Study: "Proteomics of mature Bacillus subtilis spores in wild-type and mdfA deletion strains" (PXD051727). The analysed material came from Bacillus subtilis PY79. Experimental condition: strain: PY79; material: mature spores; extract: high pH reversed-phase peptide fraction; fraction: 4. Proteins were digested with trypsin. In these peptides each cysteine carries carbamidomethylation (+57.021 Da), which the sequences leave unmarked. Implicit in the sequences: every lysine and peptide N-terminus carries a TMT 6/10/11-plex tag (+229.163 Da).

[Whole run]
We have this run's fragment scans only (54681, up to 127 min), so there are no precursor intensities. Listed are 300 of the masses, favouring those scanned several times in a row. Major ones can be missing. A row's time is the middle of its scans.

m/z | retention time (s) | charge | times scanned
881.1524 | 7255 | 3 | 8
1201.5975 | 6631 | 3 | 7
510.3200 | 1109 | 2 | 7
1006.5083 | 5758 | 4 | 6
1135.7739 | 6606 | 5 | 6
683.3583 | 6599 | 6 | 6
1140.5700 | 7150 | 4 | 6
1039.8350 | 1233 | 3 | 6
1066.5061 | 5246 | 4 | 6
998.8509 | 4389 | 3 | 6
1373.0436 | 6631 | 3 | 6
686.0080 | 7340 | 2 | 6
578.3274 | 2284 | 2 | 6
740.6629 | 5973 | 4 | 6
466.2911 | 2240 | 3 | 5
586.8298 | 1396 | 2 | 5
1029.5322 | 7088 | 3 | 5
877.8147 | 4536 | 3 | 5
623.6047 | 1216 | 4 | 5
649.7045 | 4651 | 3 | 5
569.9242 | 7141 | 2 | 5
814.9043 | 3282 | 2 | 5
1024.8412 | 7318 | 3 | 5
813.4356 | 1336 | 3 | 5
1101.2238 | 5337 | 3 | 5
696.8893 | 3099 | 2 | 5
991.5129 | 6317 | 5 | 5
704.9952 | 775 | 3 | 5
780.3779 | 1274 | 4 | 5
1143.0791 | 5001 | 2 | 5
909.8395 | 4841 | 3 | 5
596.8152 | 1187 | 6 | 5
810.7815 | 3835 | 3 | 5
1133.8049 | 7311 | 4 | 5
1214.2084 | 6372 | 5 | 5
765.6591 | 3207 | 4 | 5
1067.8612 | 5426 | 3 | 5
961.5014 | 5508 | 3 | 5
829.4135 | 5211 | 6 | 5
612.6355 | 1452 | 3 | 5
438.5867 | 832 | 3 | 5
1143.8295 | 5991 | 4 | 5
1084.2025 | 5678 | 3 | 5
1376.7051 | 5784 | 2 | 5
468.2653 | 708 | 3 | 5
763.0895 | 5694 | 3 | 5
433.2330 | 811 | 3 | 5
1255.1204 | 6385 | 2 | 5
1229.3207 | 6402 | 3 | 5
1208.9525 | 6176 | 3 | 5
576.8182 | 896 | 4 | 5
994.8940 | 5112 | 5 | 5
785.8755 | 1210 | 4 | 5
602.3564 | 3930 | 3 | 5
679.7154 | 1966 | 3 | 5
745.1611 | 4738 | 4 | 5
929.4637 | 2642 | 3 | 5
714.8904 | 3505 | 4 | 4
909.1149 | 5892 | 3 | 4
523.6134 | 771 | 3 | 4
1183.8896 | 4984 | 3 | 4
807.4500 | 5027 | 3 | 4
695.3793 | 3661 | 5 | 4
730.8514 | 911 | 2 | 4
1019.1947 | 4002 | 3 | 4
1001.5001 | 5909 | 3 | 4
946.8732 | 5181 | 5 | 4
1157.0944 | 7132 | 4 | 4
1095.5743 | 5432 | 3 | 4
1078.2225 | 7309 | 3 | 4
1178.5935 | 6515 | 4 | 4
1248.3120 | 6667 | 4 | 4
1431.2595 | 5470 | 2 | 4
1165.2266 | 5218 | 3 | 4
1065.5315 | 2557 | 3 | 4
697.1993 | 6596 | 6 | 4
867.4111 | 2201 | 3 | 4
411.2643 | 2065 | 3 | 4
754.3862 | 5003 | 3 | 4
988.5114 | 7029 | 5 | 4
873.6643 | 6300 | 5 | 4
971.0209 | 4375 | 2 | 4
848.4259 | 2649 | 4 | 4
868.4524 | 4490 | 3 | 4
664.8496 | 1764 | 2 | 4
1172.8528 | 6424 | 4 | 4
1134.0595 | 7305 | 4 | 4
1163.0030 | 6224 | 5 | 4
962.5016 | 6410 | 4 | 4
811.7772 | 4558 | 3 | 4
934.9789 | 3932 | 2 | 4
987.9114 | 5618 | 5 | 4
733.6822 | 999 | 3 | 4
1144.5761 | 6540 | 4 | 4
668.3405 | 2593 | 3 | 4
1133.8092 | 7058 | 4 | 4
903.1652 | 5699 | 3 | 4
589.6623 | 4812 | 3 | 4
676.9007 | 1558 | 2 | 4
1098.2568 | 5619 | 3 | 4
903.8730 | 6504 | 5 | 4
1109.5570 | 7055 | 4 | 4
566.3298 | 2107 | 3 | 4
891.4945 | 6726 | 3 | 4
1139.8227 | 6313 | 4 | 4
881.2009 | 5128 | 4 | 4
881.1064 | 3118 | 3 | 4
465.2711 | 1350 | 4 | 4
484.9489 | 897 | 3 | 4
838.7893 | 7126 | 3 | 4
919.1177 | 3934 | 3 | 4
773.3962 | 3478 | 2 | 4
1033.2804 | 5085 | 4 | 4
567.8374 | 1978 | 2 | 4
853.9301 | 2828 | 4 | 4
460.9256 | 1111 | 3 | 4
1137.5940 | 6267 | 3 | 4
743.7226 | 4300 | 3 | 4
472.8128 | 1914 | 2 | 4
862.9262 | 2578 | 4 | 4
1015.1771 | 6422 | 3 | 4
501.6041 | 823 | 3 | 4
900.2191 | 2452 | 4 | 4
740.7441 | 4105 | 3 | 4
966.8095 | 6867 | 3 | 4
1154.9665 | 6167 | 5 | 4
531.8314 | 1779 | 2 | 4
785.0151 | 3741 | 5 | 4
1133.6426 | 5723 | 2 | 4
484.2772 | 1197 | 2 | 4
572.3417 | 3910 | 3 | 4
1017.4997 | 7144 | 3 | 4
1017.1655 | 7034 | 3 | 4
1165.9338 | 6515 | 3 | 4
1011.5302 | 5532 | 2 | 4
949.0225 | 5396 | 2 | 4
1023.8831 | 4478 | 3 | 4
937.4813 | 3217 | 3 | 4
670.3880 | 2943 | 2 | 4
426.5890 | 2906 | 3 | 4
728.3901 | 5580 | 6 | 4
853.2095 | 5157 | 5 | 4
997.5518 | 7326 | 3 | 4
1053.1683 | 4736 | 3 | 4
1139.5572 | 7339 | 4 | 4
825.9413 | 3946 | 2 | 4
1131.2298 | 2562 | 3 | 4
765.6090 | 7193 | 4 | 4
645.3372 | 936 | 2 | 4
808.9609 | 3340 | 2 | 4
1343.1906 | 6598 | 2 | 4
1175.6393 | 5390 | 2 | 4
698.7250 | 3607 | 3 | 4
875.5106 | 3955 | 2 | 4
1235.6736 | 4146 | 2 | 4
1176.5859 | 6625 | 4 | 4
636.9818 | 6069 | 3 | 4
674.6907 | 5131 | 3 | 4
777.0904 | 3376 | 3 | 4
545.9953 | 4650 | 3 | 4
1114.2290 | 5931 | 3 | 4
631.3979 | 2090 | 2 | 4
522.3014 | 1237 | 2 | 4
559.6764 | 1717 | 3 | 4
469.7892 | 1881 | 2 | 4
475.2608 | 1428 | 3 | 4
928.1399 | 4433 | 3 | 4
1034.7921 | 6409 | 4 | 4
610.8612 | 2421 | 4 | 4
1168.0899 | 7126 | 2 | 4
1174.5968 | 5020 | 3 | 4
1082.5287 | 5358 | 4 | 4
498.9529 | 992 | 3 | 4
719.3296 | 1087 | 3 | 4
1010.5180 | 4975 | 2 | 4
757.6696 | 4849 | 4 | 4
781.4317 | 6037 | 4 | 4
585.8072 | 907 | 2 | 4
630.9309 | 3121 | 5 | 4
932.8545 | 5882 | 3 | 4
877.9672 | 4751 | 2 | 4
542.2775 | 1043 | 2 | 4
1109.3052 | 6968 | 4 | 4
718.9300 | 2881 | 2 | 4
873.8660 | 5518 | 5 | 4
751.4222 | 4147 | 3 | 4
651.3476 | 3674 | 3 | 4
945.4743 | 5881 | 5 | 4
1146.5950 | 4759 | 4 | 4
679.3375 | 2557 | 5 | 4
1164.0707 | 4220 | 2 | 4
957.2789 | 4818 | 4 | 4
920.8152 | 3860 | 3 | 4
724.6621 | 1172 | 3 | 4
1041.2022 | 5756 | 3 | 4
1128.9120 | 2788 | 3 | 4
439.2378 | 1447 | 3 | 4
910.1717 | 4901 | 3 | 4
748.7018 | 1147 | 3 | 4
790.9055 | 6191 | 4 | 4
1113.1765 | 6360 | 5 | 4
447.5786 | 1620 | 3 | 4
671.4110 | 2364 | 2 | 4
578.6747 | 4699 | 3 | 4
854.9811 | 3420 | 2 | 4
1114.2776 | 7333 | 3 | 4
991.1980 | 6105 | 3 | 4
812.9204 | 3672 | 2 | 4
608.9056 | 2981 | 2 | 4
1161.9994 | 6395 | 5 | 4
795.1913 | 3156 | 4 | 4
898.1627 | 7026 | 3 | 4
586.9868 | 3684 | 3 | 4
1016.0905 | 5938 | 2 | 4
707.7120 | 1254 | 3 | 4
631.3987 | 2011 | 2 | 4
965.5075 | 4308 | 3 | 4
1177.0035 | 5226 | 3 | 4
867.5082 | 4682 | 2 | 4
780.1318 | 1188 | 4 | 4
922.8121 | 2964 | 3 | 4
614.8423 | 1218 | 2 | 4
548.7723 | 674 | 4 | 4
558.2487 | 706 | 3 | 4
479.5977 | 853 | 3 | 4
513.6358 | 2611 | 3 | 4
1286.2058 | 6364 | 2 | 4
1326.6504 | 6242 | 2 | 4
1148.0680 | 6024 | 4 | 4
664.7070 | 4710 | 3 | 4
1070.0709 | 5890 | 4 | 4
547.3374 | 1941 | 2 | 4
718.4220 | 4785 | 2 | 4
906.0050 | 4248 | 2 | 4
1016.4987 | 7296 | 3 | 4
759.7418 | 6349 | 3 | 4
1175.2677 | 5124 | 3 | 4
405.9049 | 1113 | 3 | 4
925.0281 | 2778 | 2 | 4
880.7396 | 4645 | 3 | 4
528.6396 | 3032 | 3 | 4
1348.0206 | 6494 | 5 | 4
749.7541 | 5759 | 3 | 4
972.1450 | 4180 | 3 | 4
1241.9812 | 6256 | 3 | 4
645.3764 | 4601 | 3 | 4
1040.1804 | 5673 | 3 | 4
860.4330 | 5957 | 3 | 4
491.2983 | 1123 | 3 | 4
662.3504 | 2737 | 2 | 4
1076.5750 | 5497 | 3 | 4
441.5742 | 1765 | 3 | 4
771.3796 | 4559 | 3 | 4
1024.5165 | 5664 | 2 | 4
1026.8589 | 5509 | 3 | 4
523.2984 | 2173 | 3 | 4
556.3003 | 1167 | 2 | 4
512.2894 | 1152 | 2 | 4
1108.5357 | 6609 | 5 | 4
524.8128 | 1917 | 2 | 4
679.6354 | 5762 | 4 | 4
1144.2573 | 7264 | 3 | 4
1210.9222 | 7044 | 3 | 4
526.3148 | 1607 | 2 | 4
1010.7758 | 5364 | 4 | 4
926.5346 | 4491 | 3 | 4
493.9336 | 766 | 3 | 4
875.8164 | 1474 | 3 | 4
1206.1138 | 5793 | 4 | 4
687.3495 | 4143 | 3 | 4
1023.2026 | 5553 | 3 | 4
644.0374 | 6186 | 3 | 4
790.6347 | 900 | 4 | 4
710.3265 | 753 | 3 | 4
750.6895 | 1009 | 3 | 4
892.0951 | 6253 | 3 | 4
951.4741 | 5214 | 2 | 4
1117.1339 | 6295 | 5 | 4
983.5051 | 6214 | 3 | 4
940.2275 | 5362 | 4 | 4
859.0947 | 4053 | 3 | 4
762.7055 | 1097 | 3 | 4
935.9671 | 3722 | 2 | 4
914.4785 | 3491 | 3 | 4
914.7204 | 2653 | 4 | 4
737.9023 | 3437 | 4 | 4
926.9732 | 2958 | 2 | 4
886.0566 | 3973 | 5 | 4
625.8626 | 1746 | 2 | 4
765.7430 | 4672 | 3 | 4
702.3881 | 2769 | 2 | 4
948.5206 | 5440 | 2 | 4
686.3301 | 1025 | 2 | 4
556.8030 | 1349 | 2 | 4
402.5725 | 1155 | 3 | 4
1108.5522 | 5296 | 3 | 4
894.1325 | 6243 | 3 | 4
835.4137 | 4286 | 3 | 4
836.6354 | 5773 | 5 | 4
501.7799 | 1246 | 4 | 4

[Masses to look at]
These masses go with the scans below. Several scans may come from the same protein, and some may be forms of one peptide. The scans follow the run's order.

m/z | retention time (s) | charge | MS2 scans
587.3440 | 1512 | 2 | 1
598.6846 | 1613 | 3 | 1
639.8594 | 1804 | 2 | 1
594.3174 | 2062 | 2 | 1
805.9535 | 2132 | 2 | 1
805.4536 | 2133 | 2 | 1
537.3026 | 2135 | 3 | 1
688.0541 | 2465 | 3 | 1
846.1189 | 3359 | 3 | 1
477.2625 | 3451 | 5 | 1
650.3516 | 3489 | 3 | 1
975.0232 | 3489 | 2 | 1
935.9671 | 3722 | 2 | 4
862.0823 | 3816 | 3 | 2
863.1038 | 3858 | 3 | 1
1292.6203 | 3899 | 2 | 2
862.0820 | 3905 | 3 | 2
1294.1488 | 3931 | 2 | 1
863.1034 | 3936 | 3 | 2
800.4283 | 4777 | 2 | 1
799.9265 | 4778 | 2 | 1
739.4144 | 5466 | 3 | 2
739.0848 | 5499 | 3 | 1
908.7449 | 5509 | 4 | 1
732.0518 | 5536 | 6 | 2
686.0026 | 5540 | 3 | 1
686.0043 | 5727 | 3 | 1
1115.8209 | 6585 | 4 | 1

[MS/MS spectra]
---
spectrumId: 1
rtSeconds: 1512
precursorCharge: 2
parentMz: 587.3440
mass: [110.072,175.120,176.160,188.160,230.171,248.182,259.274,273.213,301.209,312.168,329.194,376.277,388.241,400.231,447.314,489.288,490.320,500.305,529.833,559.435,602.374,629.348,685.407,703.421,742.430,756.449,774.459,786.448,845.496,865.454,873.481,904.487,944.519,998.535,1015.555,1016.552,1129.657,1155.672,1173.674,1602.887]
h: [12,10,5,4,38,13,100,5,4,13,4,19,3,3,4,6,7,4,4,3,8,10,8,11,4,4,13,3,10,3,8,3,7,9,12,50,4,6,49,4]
Hits: {"ASTITAAPGR": 0.99}
Peak annotations:
230.171: whole tag
312.168: y3-NH3
774.459: b6
703.421: b5
175.120: y1
845.496: b7
685.407: y7
873.481: y9
602.374: b4
489.288: b3
273.213: a1
329.194: y3
756.449: b6-H2O
301.209: b1
400.231: y4
786.448: y8
388.241: b2

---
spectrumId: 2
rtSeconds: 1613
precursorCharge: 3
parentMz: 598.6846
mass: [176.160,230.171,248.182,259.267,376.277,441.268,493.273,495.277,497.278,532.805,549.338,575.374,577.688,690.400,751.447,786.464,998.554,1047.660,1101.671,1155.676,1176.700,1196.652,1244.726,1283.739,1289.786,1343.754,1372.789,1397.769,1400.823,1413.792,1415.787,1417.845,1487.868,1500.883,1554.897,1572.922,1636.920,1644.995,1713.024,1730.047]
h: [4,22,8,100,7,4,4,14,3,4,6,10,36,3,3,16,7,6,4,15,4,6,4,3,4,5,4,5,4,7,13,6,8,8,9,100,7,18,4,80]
Hits: {"M[+15.9949]QIEKDQAK": 0.90}
Peak annotations:
230.171: whole tag
1155.676: b6-CH4SO
575.374: y3
376.277: y1
1047.660: y5
1417.845: y8
1400.823: y8-NH3
1176.700: y6
1289.786: y7
441.268: b2-CH4SO
690.400: y4
1283.739: b7-CH4SO

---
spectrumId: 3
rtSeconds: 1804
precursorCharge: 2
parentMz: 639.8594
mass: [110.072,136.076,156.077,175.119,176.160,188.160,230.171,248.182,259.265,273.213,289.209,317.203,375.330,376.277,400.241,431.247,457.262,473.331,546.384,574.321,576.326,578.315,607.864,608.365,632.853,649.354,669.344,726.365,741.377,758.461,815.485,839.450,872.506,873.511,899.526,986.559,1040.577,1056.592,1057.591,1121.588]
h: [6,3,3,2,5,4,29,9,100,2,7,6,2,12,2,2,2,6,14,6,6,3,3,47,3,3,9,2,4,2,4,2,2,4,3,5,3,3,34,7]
Hits: {"SM[+15.9949]GPDGLK": 0.90}
Peak annotations:
230.171: whole tag
546.384: y3
376.277: y1
669.344: b5-CH4SO
289.209: a1
317.203: b1
815.485: y6
607.864: prec-CH4SO²⁺
758.461: y5
457.262: b3-CH4SO
839.450: b7-CH4SO
726.365: b6-CH4SO
400.241: b2-CH4SO

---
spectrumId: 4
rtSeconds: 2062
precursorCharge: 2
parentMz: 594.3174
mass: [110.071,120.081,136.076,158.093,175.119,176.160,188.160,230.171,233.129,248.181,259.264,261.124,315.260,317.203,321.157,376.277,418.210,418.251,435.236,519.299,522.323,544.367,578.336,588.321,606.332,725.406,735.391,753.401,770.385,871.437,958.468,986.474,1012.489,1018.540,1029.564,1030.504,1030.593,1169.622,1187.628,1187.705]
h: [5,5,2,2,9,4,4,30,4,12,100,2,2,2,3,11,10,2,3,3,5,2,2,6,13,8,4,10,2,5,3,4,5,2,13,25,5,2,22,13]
Hits: {"STTSFPYR": 0.99}
Peak annotations:
230.171: whole tag
1187.628: prec
606.332: b4
753.401: b5
418.210: y3-NH3
175.119: y1
725.406: a5
588.321: b4-H2O
871.437: y7
120.081: imm. F
735.391: b5-H2O
321.157: y2-NH3
519.299: b3
435.236: y3
136.076: imm. Y
578.336: a4
317.203: b1
158.093: y1-NH3
418.251: b2
770.385: y6

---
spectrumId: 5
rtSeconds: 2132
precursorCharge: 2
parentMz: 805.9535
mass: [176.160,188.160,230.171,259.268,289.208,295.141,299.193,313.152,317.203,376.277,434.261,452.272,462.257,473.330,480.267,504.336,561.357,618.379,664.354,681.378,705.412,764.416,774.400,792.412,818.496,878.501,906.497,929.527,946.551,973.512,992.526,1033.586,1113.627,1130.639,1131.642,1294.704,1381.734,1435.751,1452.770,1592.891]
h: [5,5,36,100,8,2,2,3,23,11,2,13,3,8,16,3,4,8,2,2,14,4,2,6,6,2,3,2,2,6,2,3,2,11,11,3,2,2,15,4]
Hits: {"SYPSQLSGGQK selected as M+1": 0.99}
Peak annotations:
230.171: whole tag
317.203: b1
480.267: b2
705.412: y5
452.272: a2
376.277: y1
1131.642: y9 isotope
1130.639: y9
618.379: y4
289.208: a1
792.412: b5
818.496: y6
561.357: y3
764.416: a5
313.152: PSQ internal
462.257: b2-H2O
1033.586: y8
504.336: y2
946.551: y7
664.354: b4
929.527: y7-NH3
295.141: PSQ-H2O internal
992.526: b7
774.400: b5-H2O

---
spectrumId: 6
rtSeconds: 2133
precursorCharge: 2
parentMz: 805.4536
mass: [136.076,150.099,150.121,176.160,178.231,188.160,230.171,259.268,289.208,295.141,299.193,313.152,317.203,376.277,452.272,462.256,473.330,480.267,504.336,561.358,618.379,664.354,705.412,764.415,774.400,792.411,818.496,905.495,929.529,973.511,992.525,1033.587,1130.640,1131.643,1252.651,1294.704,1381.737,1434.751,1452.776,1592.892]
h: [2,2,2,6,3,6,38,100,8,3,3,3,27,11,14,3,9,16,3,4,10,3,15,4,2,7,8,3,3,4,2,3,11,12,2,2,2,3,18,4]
Hits: {"SYPSQLSGGQK": 0.99}
Peak annotations:
230.171: whole tag
317.203: b1
480.267: b2
705.412: y5
452.272: a2
1131.643: y9 isotope
1130.640: y9
376.277: y1
618.379: y4
289.208: a1
818.496: y6
792.411: b5
764.415: a5
561.358: y3
504.336: y2
313.152: PSQ internal
295.141: PSQ-H2O internal
664.354: b4
462.256: b2-H2O
905.495: b6
1033.587: y8
929.529: y7-NH3
992.525: b7
774.400: b5-H2O
136.076: imm. Y

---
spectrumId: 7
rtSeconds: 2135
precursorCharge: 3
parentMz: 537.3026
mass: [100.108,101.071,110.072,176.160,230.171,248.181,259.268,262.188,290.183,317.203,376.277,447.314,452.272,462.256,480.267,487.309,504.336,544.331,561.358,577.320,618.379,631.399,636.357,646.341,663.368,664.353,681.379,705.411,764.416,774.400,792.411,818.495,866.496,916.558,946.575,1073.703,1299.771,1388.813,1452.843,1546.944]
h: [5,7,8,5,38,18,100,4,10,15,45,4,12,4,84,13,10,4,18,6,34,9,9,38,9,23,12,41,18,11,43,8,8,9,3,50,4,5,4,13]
Same neutral mass as scan 6, at another charge and at about the same time. The peaks in common include scan 6's b4, b5, y1, y2, y3, y4, y5 and y6.
Hits: {"SYPSQLSGGQK": 0.99}
Peak annotations:
480.267: b2
376.277: y1
792.411: b5
705.411: y5
646.341: b4-H2O
230.171: whole tag
618.379: y4
664.353: b4
764.416: a5
561.358: y3
317.203: b1
487.309: y2-NH3
452.272: a2
774.400: b5-H2O
504.336: y2
636.357: a4
818.495: y6
101.071: imm. Q
577.320: b3
544.331: y3-NH3
462.256: b2-H2O

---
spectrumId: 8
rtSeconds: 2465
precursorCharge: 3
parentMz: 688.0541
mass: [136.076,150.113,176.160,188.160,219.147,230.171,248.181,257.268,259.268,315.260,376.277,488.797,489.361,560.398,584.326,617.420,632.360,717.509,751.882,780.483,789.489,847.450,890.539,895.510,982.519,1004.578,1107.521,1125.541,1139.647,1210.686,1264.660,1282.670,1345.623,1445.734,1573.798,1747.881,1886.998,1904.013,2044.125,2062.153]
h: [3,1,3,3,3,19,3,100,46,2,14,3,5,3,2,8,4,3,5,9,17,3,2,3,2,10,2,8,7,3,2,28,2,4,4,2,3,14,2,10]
Hits: {"SKDTNYDYGAIK": 0.99}
Peak annotations:
1282.670: b7
230.171: whole tag
789.489: b3
376.277: y1
1004.578: b5
2062.153: prec
780.483: y5
617.420: y4
751.882: b9²⁺
489.361: y2
1573.798: b10
1445.734: b8
136.076: imm. Y
895.510: y6
560.398: y3
890.539: b4
1264.660: b7-H2O
584.326: b6²⁺

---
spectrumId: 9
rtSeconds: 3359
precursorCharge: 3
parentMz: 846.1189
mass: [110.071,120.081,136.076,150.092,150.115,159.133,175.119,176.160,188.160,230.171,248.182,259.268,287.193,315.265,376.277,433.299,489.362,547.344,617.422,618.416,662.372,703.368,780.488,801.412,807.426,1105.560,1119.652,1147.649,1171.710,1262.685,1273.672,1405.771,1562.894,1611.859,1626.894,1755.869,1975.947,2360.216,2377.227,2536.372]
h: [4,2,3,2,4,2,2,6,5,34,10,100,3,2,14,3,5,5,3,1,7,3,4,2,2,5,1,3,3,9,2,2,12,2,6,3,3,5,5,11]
Hits: {"GWTESKDTNYDYGAIK selected as M+1": 0.99}
Peak annotations:
230.171: whole tag
376.277: y1
1262.685: b7
489.362: y2
780.488: y5
1975.947: b13
287.193: b1
1755.869: b11
136.076: imm. Y
1147.649: b6
703.368: b4
617.422: y4
1273.672: y9

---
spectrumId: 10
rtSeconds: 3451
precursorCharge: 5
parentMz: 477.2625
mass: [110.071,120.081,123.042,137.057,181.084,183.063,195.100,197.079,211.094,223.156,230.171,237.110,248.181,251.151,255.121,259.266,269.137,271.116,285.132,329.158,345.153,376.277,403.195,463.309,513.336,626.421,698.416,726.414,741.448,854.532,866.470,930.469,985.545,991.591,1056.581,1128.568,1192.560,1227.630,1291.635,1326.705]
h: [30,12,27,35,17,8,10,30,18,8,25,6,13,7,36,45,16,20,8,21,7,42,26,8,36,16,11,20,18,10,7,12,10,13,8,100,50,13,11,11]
Hits: {"ARPGDM[+15.9949]GFDVVHLN[+0.9840]LHK selected as M+1": 0.80}
Peak annotations:
1128.568: b9-CH4SO
1192.560: b9
376.277: y1
513.336: y2
110.071: imm. H
230.171: whole tag
726.414: b5
741.448: y4
626.421: y3
1227.630: b10-CH4SO
991.591: y6
930.469: b7
120.081: imm. F
698.416: a5
1326.705: b11-CH4SO
1291.635: b10
854.532: y5
866.470: b7-CH4SO

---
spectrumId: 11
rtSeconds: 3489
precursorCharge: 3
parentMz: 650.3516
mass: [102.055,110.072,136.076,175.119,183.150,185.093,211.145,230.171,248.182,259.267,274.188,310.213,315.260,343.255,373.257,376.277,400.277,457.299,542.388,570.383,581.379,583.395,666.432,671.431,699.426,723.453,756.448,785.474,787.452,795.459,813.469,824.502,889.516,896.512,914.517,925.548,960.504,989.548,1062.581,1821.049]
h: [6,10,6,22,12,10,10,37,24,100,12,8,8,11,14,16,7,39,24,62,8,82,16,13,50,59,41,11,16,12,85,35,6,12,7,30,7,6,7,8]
Hits: {"LGGLEGGM[+15.9949]TTGM[+15.9949]PIVVR": 0.99}
Peak annotations:
813.469: b7
583.395: y5
570.383: b4
723.453: y7-CH4SO
699.426: b5
756.448: b6
457.299: b3
230.171: whole tag
824.502: y8-CH4SO
925.548: y9-CH4SO
542.388: a4
175.119: y1
787.452: y7
666.432: y6-CH4SO
373.257: y3
671.431: a5
183.150: PI-CO internal
274.188: y2
795.459: b7-H2O
896.512: b8-CH4SO
785.474: a7
343.255: b1
211.145: PI internal
310.213: PIV internal
315.260: a1
960.504: b8
400.277: b2
102.055: imm. E
989.548: y9

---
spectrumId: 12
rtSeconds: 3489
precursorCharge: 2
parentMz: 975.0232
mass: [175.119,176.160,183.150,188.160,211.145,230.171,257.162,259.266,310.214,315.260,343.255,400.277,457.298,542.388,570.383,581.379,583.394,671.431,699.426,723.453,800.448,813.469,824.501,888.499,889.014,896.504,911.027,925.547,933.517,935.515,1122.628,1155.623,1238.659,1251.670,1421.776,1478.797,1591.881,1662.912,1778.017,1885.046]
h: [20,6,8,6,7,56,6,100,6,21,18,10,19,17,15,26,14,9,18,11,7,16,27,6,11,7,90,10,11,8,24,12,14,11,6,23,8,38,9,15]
The same neutral mass as scan 11, in a different charge state and at about the same time. The peaks in common include scan 11's b1, b2, b3, b4, b5, b7, y1 and y5.
Hits: {"LGGLEGGM[+15.9949]TTGM[+15.9949]PIVVR": 0.99}
Peak annotations:
230.171: whole tag
824.501: y8-CH4SO
315.260: a1
175.119: y1
457.298: b3
699.426: b5
343.255: b1
542.388: a4
813.469: b7
570.383: b4
583.394: y5
1155.623: b11-CH4SO
723.453: y7-CH4SO
925.547: y9-CH4SO
400.277: b2
671.431: a5
896.504: b8-CH4SO
310.214: PIV internal
888.499: y8
257.162: y2-NH3

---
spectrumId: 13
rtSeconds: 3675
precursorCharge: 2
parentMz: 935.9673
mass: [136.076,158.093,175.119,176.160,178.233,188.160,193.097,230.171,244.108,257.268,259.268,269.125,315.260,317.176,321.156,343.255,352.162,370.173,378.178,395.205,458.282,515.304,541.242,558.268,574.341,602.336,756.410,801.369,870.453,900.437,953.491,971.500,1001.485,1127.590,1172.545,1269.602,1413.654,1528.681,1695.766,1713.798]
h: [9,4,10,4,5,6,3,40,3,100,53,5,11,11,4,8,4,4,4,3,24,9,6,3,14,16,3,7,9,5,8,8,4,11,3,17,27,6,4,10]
Hits: {"LN[+0.9840]GSPGNTVGWYGYR": 0.99}
Peak annotations:
230.171: whole tag
1413.654: y13
458.282: b2
1269.602: y11
602.336: b4
574.341: a4
1127.590: b10
315.260: a1
175.119: y1
870.453: b7
136.076: imm. Y
515.304: b3
971.500: b8
343.255: b1
953.491: b8-H2O
801.369: y6
1528.681: y14
541.242: y4-NH3
900.437: y7
269.125: PGN internal
370.173: PGNT internal
158.093: y1-NH3
1001.485: y8
321.156: y2-NH3
378.178: y3-NH3
558.268: y4
244.108: GW internal
756.410: b6
395.205: y3
1172.545: y10

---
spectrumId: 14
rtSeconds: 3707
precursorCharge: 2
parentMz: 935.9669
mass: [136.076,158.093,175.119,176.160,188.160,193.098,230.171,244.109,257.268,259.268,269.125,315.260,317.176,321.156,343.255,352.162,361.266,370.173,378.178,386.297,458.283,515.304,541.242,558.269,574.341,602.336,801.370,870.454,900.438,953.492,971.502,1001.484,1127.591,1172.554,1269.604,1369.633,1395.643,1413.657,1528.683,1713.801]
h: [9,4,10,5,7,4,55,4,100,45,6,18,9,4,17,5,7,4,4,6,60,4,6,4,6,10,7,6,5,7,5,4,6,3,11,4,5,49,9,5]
The same precursor as scan 13. Shared peaks include scan 13's y4, y6, y7, y8, y10, y11, y13 and y14.
Hits: {"LN[+0.9840]GSPGNTVGWYGYR": 0.99}
Peak annotations:
458.283: b2
230.171: whole tag
1413.657: y13
315.260: a1
343.255: b1
1269.604: y11
175.119: y1
602.336: b4
136.076: imm. Y
1528.683: y14
801.370: y6
953.492: b8-H2O
269.125: PGN internal
541.242: y4-NH3
574.341: a4
1127.591: b10
870.454: b7
900.438: y7
1395.643: y13-H2O
971.502: b8
370.173: PGNT internal
515.304: b3
558.269: y4
158.093: y1-NH3
1001.484: y8
321.156: y2-NH3
244.109: GW internal
378.178: y3-NH3
1172.554: y10

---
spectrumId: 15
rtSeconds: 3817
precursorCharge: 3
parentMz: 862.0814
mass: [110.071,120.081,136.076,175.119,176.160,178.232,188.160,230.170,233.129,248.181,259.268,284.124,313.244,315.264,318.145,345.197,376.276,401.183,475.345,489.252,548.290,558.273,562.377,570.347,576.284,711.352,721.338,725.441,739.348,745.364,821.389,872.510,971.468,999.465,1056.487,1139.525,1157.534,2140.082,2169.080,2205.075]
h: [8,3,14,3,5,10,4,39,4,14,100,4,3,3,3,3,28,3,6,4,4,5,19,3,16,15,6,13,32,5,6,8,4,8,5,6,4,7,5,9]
Hits: {"N[+0.9840]GSSYPYGTYSGTM[+15.9949]FYSVK": 0.99}
Peak annotations:
230.170: whole tag
739.348: b5
376.276: y1
562.377: y3
576.284: b4
711.352: a5
136.076: imm. Y
725.441: y4
999.465: b7
872.510: y5
475.345: y2
721.338: b5-H2O
1139.525: b9-H2O
558.273: b4-H2O
1056.487: b8
1157.534: b9
548.290: a4
489.252: b3
971.468: a7
345.197: b1
120.081: imm. F
318.145: PYG internal

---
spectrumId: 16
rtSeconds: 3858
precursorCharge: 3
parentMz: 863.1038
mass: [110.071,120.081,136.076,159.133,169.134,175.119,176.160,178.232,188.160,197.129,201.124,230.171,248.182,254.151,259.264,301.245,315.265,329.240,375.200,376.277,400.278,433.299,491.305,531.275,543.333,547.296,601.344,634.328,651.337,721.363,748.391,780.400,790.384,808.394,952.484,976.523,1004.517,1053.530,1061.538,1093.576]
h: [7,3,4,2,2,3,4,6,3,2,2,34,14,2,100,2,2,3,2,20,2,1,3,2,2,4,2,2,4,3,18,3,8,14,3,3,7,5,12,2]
Hits: {"TTN[+0.9840]SSSPVGLSSSVTGFPCDK": 0.95}
Peak annotations:
230.171: whole tag
376.277: y1
748.391: y4
808.394: b6
1061.538: b9
790.384: b6-H2O
1004.517: b8
1053.530: y7
651.337: y3
547.296: b3
976.523: a8
721.363: b5
780.400: a6
952.484: y6
120.081: imm. F
491.305: y2
254.151: PVG internal
634.328: b4

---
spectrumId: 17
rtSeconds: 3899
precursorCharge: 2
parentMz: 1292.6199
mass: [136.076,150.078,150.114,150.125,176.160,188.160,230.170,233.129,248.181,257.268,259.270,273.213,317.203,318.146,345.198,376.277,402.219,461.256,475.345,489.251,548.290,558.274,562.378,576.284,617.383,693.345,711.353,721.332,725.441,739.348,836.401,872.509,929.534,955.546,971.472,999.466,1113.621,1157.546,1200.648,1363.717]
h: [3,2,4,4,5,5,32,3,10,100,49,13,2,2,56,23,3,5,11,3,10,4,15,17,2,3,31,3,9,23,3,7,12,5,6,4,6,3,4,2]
Same neutral mass as scan 15, in a different charge state. Shared peaks include that scan's b4, b5, b7, y1, y2, y3, y4 and y5.
Hits: {"N[+0.9840]GSSYPYGTYSGTM[+15.9949]FYSVK": 0.99}
Peak annotations:
345.198: b1
230.170: whole tag
711.353: a5
376.277: y1
739.348: b5
576.284: b4
562.378: y3
475.345: y2
548.290: a4
725.441: y4
872.509: y5
971.472: a7
1113.621: y8-CH4SO
955.546: y6-CH4SO
461.256: a3
558.274: b4-H2O
999.466: b7
1200.648: y9-CH4SO
489.251: b3
721.332: b5-H2O
136.076: imm. Y
402.219: b2
836.401: b6
318.146: PYG internal
1363.717: y10-CH4SO
317.203: a1

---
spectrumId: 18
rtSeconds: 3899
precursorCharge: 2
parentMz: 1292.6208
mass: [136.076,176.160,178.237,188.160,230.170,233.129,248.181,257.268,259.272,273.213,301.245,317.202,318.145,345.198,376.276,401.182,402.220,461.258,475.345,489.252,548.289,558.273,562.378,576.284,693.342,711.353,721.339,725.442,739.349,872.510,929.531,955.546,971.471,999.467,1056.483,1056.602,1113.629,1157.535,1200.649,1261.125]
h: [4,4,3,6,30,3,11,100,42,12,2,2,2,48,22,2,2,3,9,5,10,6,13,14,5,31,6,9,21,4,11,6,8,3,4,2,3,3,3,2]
Same precursor as scan 17 and at about the same time. Shared peaks include that scan's b4, b5, b7, y1, y2, y3, y4 and y5.
Hits: {"N[+0.9840]GSSYPYGTYSGTM[+15.9949]FYSVK": 0.99}
Peak annotations:
345.198: b1
711.353: a5
230.170: whole tag
376.276: y1
739.349: b5
576.284: b4
562.378: y3
548.289: a4
475.345: y2
725.442: y4
971.471: a7
955.546: y6-CH4SO
558.273: b4-H2O
721.339: b5-H2O
489.252: b3
872.510: y5
1056.483: b8
136.076: imm. Y
999.467: b7
1200.649: y9-CH4SO
461.258: a3
1157.535: b9
318.145: PYG internal
317.202: a1
1056.602: y7-CH4SO
402.220: b2

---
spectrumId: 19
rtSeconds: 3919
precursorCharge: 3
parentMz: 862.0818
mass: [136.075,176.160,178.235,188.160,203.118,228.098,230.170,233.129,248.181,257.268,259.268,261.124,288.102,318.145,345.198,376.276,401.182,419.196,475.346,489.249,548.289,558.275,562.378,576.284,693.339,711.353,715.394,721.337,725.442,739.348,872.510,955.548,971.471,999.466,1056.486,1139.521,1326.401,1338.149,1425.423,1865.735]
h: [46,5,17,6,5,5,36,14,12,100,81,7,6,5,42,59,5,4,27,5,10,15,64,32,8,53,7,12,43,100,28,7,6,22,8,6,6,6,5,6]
The same precursor as scan 15, but 2 min later. The peaks in common include that scan's b5, b7, b8, y1, y2, y3, y4 and y5.
Hits: {"N[+0.9840]GSSYPYGTYSGTM[+15.9949]FYSVK": 0.99}
Peak annotations:
739.348: b5
562.378: y3
376.276: y1
711.353: a5
136.075: imm. Y
725.442: y4
345.198: b1
230.170: whole tag
576.284: b4
872.510: y5
475.346: y2
999.466: b7
558.275: b4-H2O
233.129: YP-CO internal
721.337: b5-H2O
548.289: a4
1056.486: b8
955.548: y6-CH4SO
261.124: YP internal
1139.521: b9-H2O
971.471: a7
489.249: b3
318.145: PYG internal
419.196: PYGT internal

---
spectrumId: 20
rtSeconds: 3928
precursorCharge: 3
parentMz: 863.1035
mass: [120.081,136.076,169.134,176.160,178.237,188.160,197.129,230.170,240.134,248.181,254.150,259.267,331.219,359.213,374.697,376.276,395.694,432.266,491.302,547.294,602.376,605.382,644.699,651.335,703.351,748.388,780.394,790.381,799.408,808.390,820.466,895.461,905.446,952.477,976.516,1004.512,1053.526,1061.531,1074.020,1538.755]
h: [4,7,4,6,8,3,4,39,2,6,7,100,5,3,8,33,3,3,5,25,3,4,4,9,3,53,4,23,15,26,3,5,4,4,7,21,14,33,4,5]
Same precursor as scan 16. The peaks in common include that scan's b8, b9, y1, y2, y3, y4, y6 and y7.
Hits: {"TTN[+0.9840]SSSPVGLSSSVTGFPCDK": 0.99}
Peak annotations:
748.388: y4
230.170: whole tag
376.276: y1
1061.531: b9
808.390: b6
547.294: b3
790.381: b6-H2O
1004.512: b8
1053.526: y7
651.335: y3
374.697: y4²⁺
976.516: a8
254.150: PVG internal
331.219: b1
895.461: y5
491.302: y2
952.477: y6
905.446: b7
169.134: PV-CO internal
780.394: a6
120.081: imm. F
197.129: PV internal
703.351: b5-H2O
432.266: b2

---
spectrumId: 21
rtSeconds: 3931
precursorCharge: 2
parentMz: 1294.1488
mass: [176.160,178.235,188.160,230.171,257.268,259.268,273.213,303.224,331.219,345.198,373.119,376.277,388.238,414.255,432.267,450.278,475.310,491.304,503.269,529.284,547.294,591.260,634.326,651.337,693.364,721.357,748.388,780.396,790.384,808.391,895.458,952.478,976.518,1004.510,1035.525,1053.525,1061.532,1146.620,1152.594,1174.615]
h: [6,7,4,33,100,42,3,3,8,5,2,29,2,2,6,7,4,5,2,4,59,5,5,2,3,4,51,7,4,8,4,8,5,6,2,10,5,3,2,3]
Same neutral mass as scan 20, in a different charge state and at about the same time. Recurring here: scan 20's b9, y1, y2, y3, y4, y5, y6 and y7.
Hits: {"TTN[+0.9840]SSSPVGLSSSVTGFPCDK": 0.99}
Peak annotations:
547.294: b3
748.388: y4
230.171: whole tag
376.277: y1
1053.525: y7
808.391: b6
952.478: y6
331.219: b1
780.396: a6
432.267: b2
1004.510: b8
491.304: y2
976.518: a8
1061.532: b9
634.326: b4
721.357: b5
895.458: y5
790.384: b6-H2O
529.284: b3-H2O
693.364: a5
1146.620: a10
1174.615: b10
303.224: a1
1152.594: y8
373.119: PCD internal
1035.525: y7-H2O
414.255: b2-H2O
651.337: y3

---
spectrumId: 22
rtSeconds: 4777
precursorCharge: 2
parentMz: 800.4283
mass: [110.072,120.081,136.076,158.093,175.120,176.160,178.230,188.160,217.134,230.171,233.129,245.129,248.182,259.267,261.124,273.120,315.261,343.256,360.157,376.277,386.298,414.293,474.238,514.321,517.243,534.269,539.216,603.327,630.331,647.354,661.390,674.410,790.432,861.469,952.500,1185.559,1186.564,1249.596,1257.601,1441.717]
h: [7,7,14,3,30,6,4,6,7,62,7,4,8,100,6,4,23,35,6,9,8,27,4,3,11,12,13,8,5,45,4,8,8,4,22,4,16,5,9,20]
Hits: {"LAPYYDLPFDR selected as M+1": 0.99}
Peak annotations:
230.171: whole tag
647.354: y5
343.256: b1
175.120: y1
414.293: b2
315.261: a1
952.500: b6
1186.564: y9 isotope
136.076: imm. Y
539.216: PYYD internal
534.269: y4
517.243: y4-NH3
674.410: b4
386.298: a2
233.129: PY-CO internal
217.134: PF-CO internal
120.081: imm. F
261.124: PY internal
360.157: PFD internal
630.331: y5-NH3
245.129: PF internal
1185.559: y9
273.120: y2-NH3
158.093: y1-NH3

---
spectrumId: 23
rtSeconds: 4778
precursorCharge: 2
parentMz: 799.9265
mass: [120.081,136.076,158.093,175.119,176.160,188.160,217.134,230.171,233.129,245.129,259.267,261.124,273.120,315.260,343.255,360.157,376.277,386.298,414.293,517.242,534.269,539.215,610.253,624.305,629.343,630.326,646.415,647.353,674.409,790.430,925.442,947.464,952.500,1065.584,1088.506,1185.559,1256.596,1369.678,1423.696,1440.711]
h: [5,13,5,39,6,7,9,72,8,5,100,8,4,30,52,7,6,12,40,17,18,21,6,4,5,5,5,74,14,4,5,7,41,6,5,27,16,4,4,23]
Hits: {"LAPYYDLPFDR": 0.99}
Peak annotations:
647.353: y5
230.171: whole tag
343.255: b1
952.500: b6
414.293: b2
175.119: y1
315.260: a1
1185.559: y9
539.215: PYYD internal
534.269: y4
517.242: y4-NH3
1256.596: y10
674.409: b4
136.076: imm. Y
386.298: a2
217.134: PF-CO internal
233.129: PY-CO internal
261.124: PY internal
360.157: PFD internal
1065.584: b7
245.129: PF internal
1088.506: y8
120.081: imm. F
630.326: y5-NH3
646.415: a4
158.093: y1-NH3
629.343: y5-H2O
925.442: y7
273.120: y2-NH3

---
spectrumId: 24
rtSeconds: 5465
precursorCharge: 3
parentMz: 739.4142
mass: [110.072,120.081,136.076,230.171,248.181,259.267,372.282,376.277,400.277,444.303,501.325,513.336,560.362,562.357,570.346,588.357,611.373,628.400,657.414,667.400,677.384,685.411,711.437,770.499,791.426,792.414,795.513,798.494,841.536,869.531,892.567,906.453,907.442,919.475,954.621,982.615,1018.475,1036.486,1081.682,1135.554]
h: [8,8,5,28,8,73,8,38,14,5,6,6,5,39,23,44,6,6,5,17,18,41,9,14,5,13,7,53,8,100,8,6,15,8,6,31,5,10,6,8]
Hits: {"TLGSPIALVVEN[+0.9840]N[+0.9840]DWK": 0.99}
Peak annotations:
869.531: b7
798.494: b6
588.357: b4
685.411: b5
562.357: y2
376.277: y1
982.615: b8
230.171: whole tag
570.346: b4-H2O
677.384: y3
667.400: b5-H2O
907.442: y5
770.499: a6
792.414: y4
1036.486: y6
1135.554: y7
841.536: a7
501.325: b3
1081.682: b9
954.621: a8
1018.475: y6-H2O
657.414: a5
444.303: b2
560.362: a4

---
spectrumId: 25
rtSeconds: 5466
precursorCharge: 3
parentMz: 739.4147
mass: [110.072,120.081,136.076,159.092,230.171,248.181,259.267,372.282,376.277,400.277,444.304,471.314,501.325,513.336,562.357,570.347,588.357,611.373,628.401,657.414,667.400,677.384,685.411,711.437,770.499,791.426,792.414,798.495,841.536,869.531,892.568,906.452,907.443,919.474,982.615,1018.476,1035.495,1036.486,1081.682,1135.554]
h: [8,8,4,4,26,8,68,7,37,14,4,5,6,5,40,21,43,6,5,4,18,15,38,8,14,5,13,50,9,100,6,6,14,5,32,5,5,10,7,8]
The same precursor as scan 24 and at about the same time. Shared peaks include that scan's b9, y1, y2, y3, y4, y5, y6 and y7.
Hits: {"TLGSPIALVVEN[+0.9840]N[+0.9840]DWK": 0.98}
Peak annotations:
869.531: b7
798.495: b6
588.357: b4
562.357: y2
685.411: b5
376.277: y1
982.615: b8
230.171: whole tag
570.347: b4-H2O
667.400: b5-H2O
677.384: y3
770.499: a6
907.443: y5
792.414: y4
1036.486: y6
841.536: a7
1135.554: y7
1081.682: b9
501.325: b3
1018.476: y6-H2O
657.414: a5
444.304: b2
159.092: imm. W

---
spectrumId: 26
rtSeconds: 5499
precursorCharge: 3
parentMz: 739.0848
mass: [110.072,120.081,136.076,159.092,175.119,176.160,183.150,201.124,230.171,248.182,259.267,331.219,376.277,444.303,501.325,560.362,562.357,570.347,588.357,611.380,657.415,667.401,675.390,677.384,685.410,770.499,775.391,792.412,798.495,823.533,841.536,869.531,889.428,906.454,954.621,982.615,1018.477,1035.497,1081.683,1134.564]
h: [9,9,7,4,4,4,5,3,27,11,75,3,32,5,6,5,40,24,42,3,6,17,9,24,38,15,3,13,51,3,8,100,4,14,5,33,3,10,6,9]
Compared with scan 24, the neutral mass is about 0.99 Da lighter. The peaks in common include that scan's b6, b7, b8, b9, y1, y2, y3 and y4. Moved by the same mass: that scan's y5 to 906.454, y6 to 1035.497, y7 to 1134.564.
Hits: {"TLGSPIALVVENN[+0.9840]DWK": 0.98}
Peak annotations:
869.531: b7
798.495: b6
588.357: b4
562.357: y2
685.410: b5
982.615: b8
376.277: y1
230.171: whole tag
570.347: b4-H2O
677.384: y3
667.401: b5-H2O
770.499: a6
906.454: y5
792.412: y4
1035.497: y6
1134.564: y7
841.536: a7
501.325: b3
1081.683: b9
657.415: a5
560.362: a4
954.621: a8
444.303: b2
889.428: y5-NH3
159.092: imm. W
331.219: b1
1018.477: y6-NH3
775.391: y4-NH3

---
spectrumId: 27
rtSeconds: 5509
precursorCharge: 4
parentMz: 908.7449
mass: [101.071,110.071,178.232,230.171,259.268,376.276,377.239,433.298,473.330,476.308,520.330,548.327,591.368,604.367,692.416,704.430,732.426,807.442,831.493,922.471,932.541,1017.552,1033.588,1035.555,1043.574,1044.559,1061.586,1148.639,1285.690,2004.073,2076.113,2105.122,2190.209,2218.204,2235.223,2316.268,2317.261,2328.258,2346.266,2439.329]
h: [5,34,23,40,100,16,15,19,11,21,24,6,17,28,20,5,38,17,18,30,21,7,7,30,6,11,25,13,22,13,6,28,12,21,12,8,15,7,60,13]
Hits: {"FVQQVTEPEETKETLQHLLDDTASGK selected as M+1": 0.99}
Peak annotations:
2346.266: b16
230.171: whole tag
732.426: b4
110.071: imm. H
922.471: y7
1035.555: y8
604.367: b3
2105.122: b14
1061.586: b7
520.330: y3
1285.690: y10
932.541: b6
476.308: b2
2218.204: b15
692.416: y5
433.298: y2
831.493: b5
591.368: y4
807.442: y6
376.276: y1
377.239: b1
2004.073: b13
1148.639: y9
2190.209: a15
1044.559: b7-NH3
1017.552: y8-H2O
1033.588: a7
2328.258: b16-H2O
1043.574: b7-H2O
704.430: a4
101.071: imm. Q

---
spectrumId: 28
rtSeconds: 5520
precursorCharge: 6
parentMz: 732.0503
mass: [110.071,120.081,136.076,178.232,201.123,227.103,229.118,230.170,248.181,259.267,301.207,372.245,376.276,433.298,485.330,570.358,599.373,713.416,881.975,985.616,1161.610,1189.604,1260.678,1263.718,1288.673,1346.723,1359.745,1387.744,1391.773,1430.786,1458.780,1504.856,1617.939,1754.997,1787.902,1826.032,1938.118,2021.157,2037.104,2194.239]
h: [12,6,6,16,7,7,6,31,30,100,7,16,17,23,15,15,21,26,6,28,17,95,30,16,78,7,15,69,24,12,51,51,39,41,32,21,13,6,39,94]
Hits: {"ALANNPKVLLCDEATSALDPQTTDSILDLLSDINER selected as M+3": 0.35, "ALANNPKVLLCDEATSALDPQ[+0.9840]TTDSILDLLSDINER selected as M+2": 0.20}
A deamidated peptide is hard to tell from a heavier isotope of the unmodified one.
Peak annotations, assuming the first:
1387.744: y12
230.170: whole tag
713.416: b5
599.373: b4
485.330: b3
301.207: b1

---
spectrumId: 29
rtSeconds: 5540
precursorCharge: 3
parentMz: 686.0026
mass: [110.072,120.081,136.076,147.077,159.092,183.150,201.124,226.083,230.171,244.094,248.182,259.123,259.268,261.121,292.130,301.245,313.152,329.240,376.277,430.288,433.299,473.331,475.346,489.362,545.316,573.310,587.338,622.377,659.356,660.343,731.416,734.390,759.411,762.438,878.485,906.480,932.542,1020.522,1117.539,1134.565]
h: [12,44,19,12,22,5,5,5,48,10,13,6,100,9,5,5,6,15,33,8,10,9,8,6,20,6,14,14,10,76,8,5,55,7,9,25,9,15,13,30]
Hits: {"VTN[+0.9840]DVFNNIQYWANQ": 0.99}
Peak annotations:
660.343: b4
759.411: b5
230.171: whole tag
120.081: imm. F
1134.565: b8
906.480: b6
159.092: imm. W
545.316: b3
136.076: imm. Y
329.240: b1
1020.522: b7
1117.539: b8-NH3
147.077: y1
244.094: y2-NH3
261.121: y2
878.485: a6
430.288: b2
731.416: a5
292.130: QY internal
301.245: a1

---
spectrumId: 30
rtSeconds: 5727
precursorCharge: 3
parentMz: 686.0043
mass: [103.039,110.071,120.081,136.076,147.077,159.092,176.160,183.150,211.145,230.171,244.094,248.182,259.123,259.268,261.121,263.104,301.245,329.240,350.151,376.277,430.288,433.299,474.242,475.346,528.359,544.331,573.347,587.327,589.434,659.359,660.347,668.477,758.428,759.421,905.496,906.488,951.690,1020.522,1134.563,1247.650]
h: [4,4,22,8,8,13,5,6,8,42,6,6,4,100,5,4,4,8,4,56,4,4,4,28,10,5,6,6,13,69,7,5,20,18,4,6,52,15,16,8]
Same precursor as scan 29, but 3 min later. A modification may sit on another residue here, which would move the fragments between the two sites. Recurring here: that scan's b1, b2, b7, b8, y1 and y2.
Hits: {"VTNDVFN[+0.9840]NIQYWANQ": 0.95}
Peak annotations:
659.359: b4
230.171: whole tag
120.081: imm. F
758.428: b5
1134.563: b8
1020.522: b7
159.092: imm. W
147.077: y1
329.240: b1
1247.650: b9
136.076: imm. Y
244.094: y2-NH3
261.121: y2
544.331: b3
430.288: b2
905.496: b6
301.245: a1

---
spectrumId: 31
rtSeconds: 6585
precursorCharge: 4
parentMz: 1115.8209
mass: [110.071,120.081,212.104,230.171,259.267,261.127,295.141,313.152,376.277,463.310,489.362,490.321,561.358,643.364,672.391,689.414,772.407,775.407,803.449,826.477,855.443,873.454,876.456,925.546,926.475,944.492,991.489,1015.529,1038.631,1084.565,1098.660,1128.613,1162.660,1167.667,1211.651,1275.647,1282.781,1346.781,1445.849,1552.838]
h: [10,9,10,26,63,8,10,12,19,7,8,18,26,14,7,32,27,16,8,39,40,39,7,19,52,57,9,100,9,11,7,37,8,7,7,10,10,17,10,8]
Hits: {"AVNEETAALM[+15.9949]LTNPNTLGLFEEQITEM[+15.9949]AEIVHQAGGK": 0.90}
Peak annotations:
1015.529: b8
944.492: b7
926.475: b7-H2O
855.443: b6-H2O
873.454: b6
826.477: y6
1128.613: b9
689.414: y5
772.407: b5
230.171: whole tag
561.358: y4
925.546: y7
376.277: y1
490.321: y3
643.364: b4
313.152: TNP internal
295.141: TNP-H2O internal
212.104: NP internal
1275.647: b10
110.071: imm. H
120.081: imm. F
1038.631: y8
261.127: LM[+15.9949] internal
672.391: y5-NH3
1211.651: b10-CH4SO
1167.667: y9

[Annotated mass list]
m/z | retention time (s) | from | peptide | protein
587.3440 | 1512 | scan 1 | ASTITAAPGR | mpr
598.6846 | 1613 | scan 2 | M[+15.9949]QIEKDQAK | aroC
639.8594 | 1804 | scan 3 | SM[+15.9949]GPDGLK | gcvPB
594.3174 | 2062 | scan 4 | STTSFPYR | mpr
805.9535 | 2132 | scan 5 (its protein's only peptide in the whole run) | SYPSQLSGGQK selected as M+1 | metN (rests on one peptide)
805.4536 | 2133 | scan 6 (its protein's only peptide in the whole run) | SYPSQLSGGQK | metN (rests on one peptide)
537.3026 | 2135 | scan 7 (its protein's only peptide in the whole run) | SYPSQLSGGQK | metN (rests on one peptide)
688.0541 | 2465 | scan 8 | SKDTNYDYGAIK | mpr
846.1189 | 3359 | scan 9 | GWTESKDTNYDYGAIK selected as M+1 | mpr
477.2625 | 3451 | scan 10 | ARPGDM[+15.9949]GFDVVHLN[+0.9840]LHK selected as M+1 (uncertain) | gcvPB, if the peptide is right
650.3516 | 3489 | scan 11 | LGGLEGGM[+15.9949]TTGM[+15.9949]PIVVR | aroC
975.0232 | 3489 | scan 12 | LGGLEGGM[+15.9949]TTGM[+15.9949]PIVVR | aroC
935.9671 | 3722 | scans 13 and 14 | LN[+0.9840]GSPGNTVGWYGYR | mpr
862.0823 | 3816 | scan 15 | N[+0.9840]GSSYPYGTYSGTM[+15.9949]FYSVK | mpr
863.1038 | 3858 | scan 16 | TTN[+0.9840]SSSPVGLSSSVTGFPCDK | mpr
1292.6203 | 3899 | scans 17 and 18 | N[+0.9840]GSSYPYGTYSGTM[+15.9949]FYSVK | mpr
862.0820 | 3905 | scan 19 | N[+0.9840]GSSYPYGTYSGTM[+15.9949]FYSVK | mpr
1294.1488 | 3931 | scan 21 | TTN[+0.9840]SSSPVGLSSSVTGFPCDK | mpr
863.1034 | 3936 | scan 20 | TTN[+0.9840]SSSPVGLSSSVTGFPCDK | mpr
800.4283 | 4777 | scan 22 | LAPYYDLPFDR selected as M+1 | gcvPB
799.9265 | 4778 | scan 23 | LAPYYDLPFDR | gcvPB
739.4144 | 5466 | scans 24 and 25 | TLGSPIALVVEN[+0.9840]N[+0.9840]DWK | aroC
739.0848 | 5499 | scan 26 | TLGSPIALVVENN[+0.9840]DWK | aroC
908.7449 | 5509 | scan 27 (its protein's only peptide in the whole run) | FVQQVTEPEETKETLQHLLDDTASGK selected as M+1 | metN (rests on one peptide)
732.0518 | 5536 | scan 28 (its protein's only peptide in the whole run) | ALANNPKVLLCDEATSALDPQTTDSILDLLSDINER selected as M+3 (only a guess) | metN, if the peptide is right (rests on one peptide)
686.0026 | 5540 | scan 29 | VTN[+0.9840]DVFNNIQYWANQ | mpr
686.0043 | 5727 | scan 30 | VTNDVFN[+0.9840]NIQYWANQ | mpr
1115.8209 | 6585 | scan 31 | AVNEETAALM[+15.9949]LTNPNTLGLFEEQITEM[+15.9949]AEIVHQAGGK | gcvPB

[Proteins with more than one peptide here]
- Scans 1, 4, 8, 9, 13, 14, 15, 16, 17, 18, 19, 20, 21, 29 and 30: 8 peptides of Extracellular metalloprotease (mpr, P39790). These scans cover residues 106-113, 156-236 and 299-313 of its 313 residues.
- Scans 2, 11, 12, 24, 25 and 26: 3 peptides of Chorismate synthase (aroC, P31104). These scans cover residues 49-57, 67-82 and 293-309 of its 390 residues.
- Scans 3, 22, 23 and 31: 3 peptides of Probable glycine dehydrogenase (decarboxylating) subunit 2 (gcvPB, P54377). These scans cover residues 206-242, 343-350 and 367-377 of its 488 residues. Scan 10 may belong here too.
- Scans 5, 6, 7 and 27: 2 peptides of Methionine import ATP-binding protein MetN (metN, O32169). These scans cover residues 136-146 and 240-265 of its 341 residues. Scan 28 may belong here too.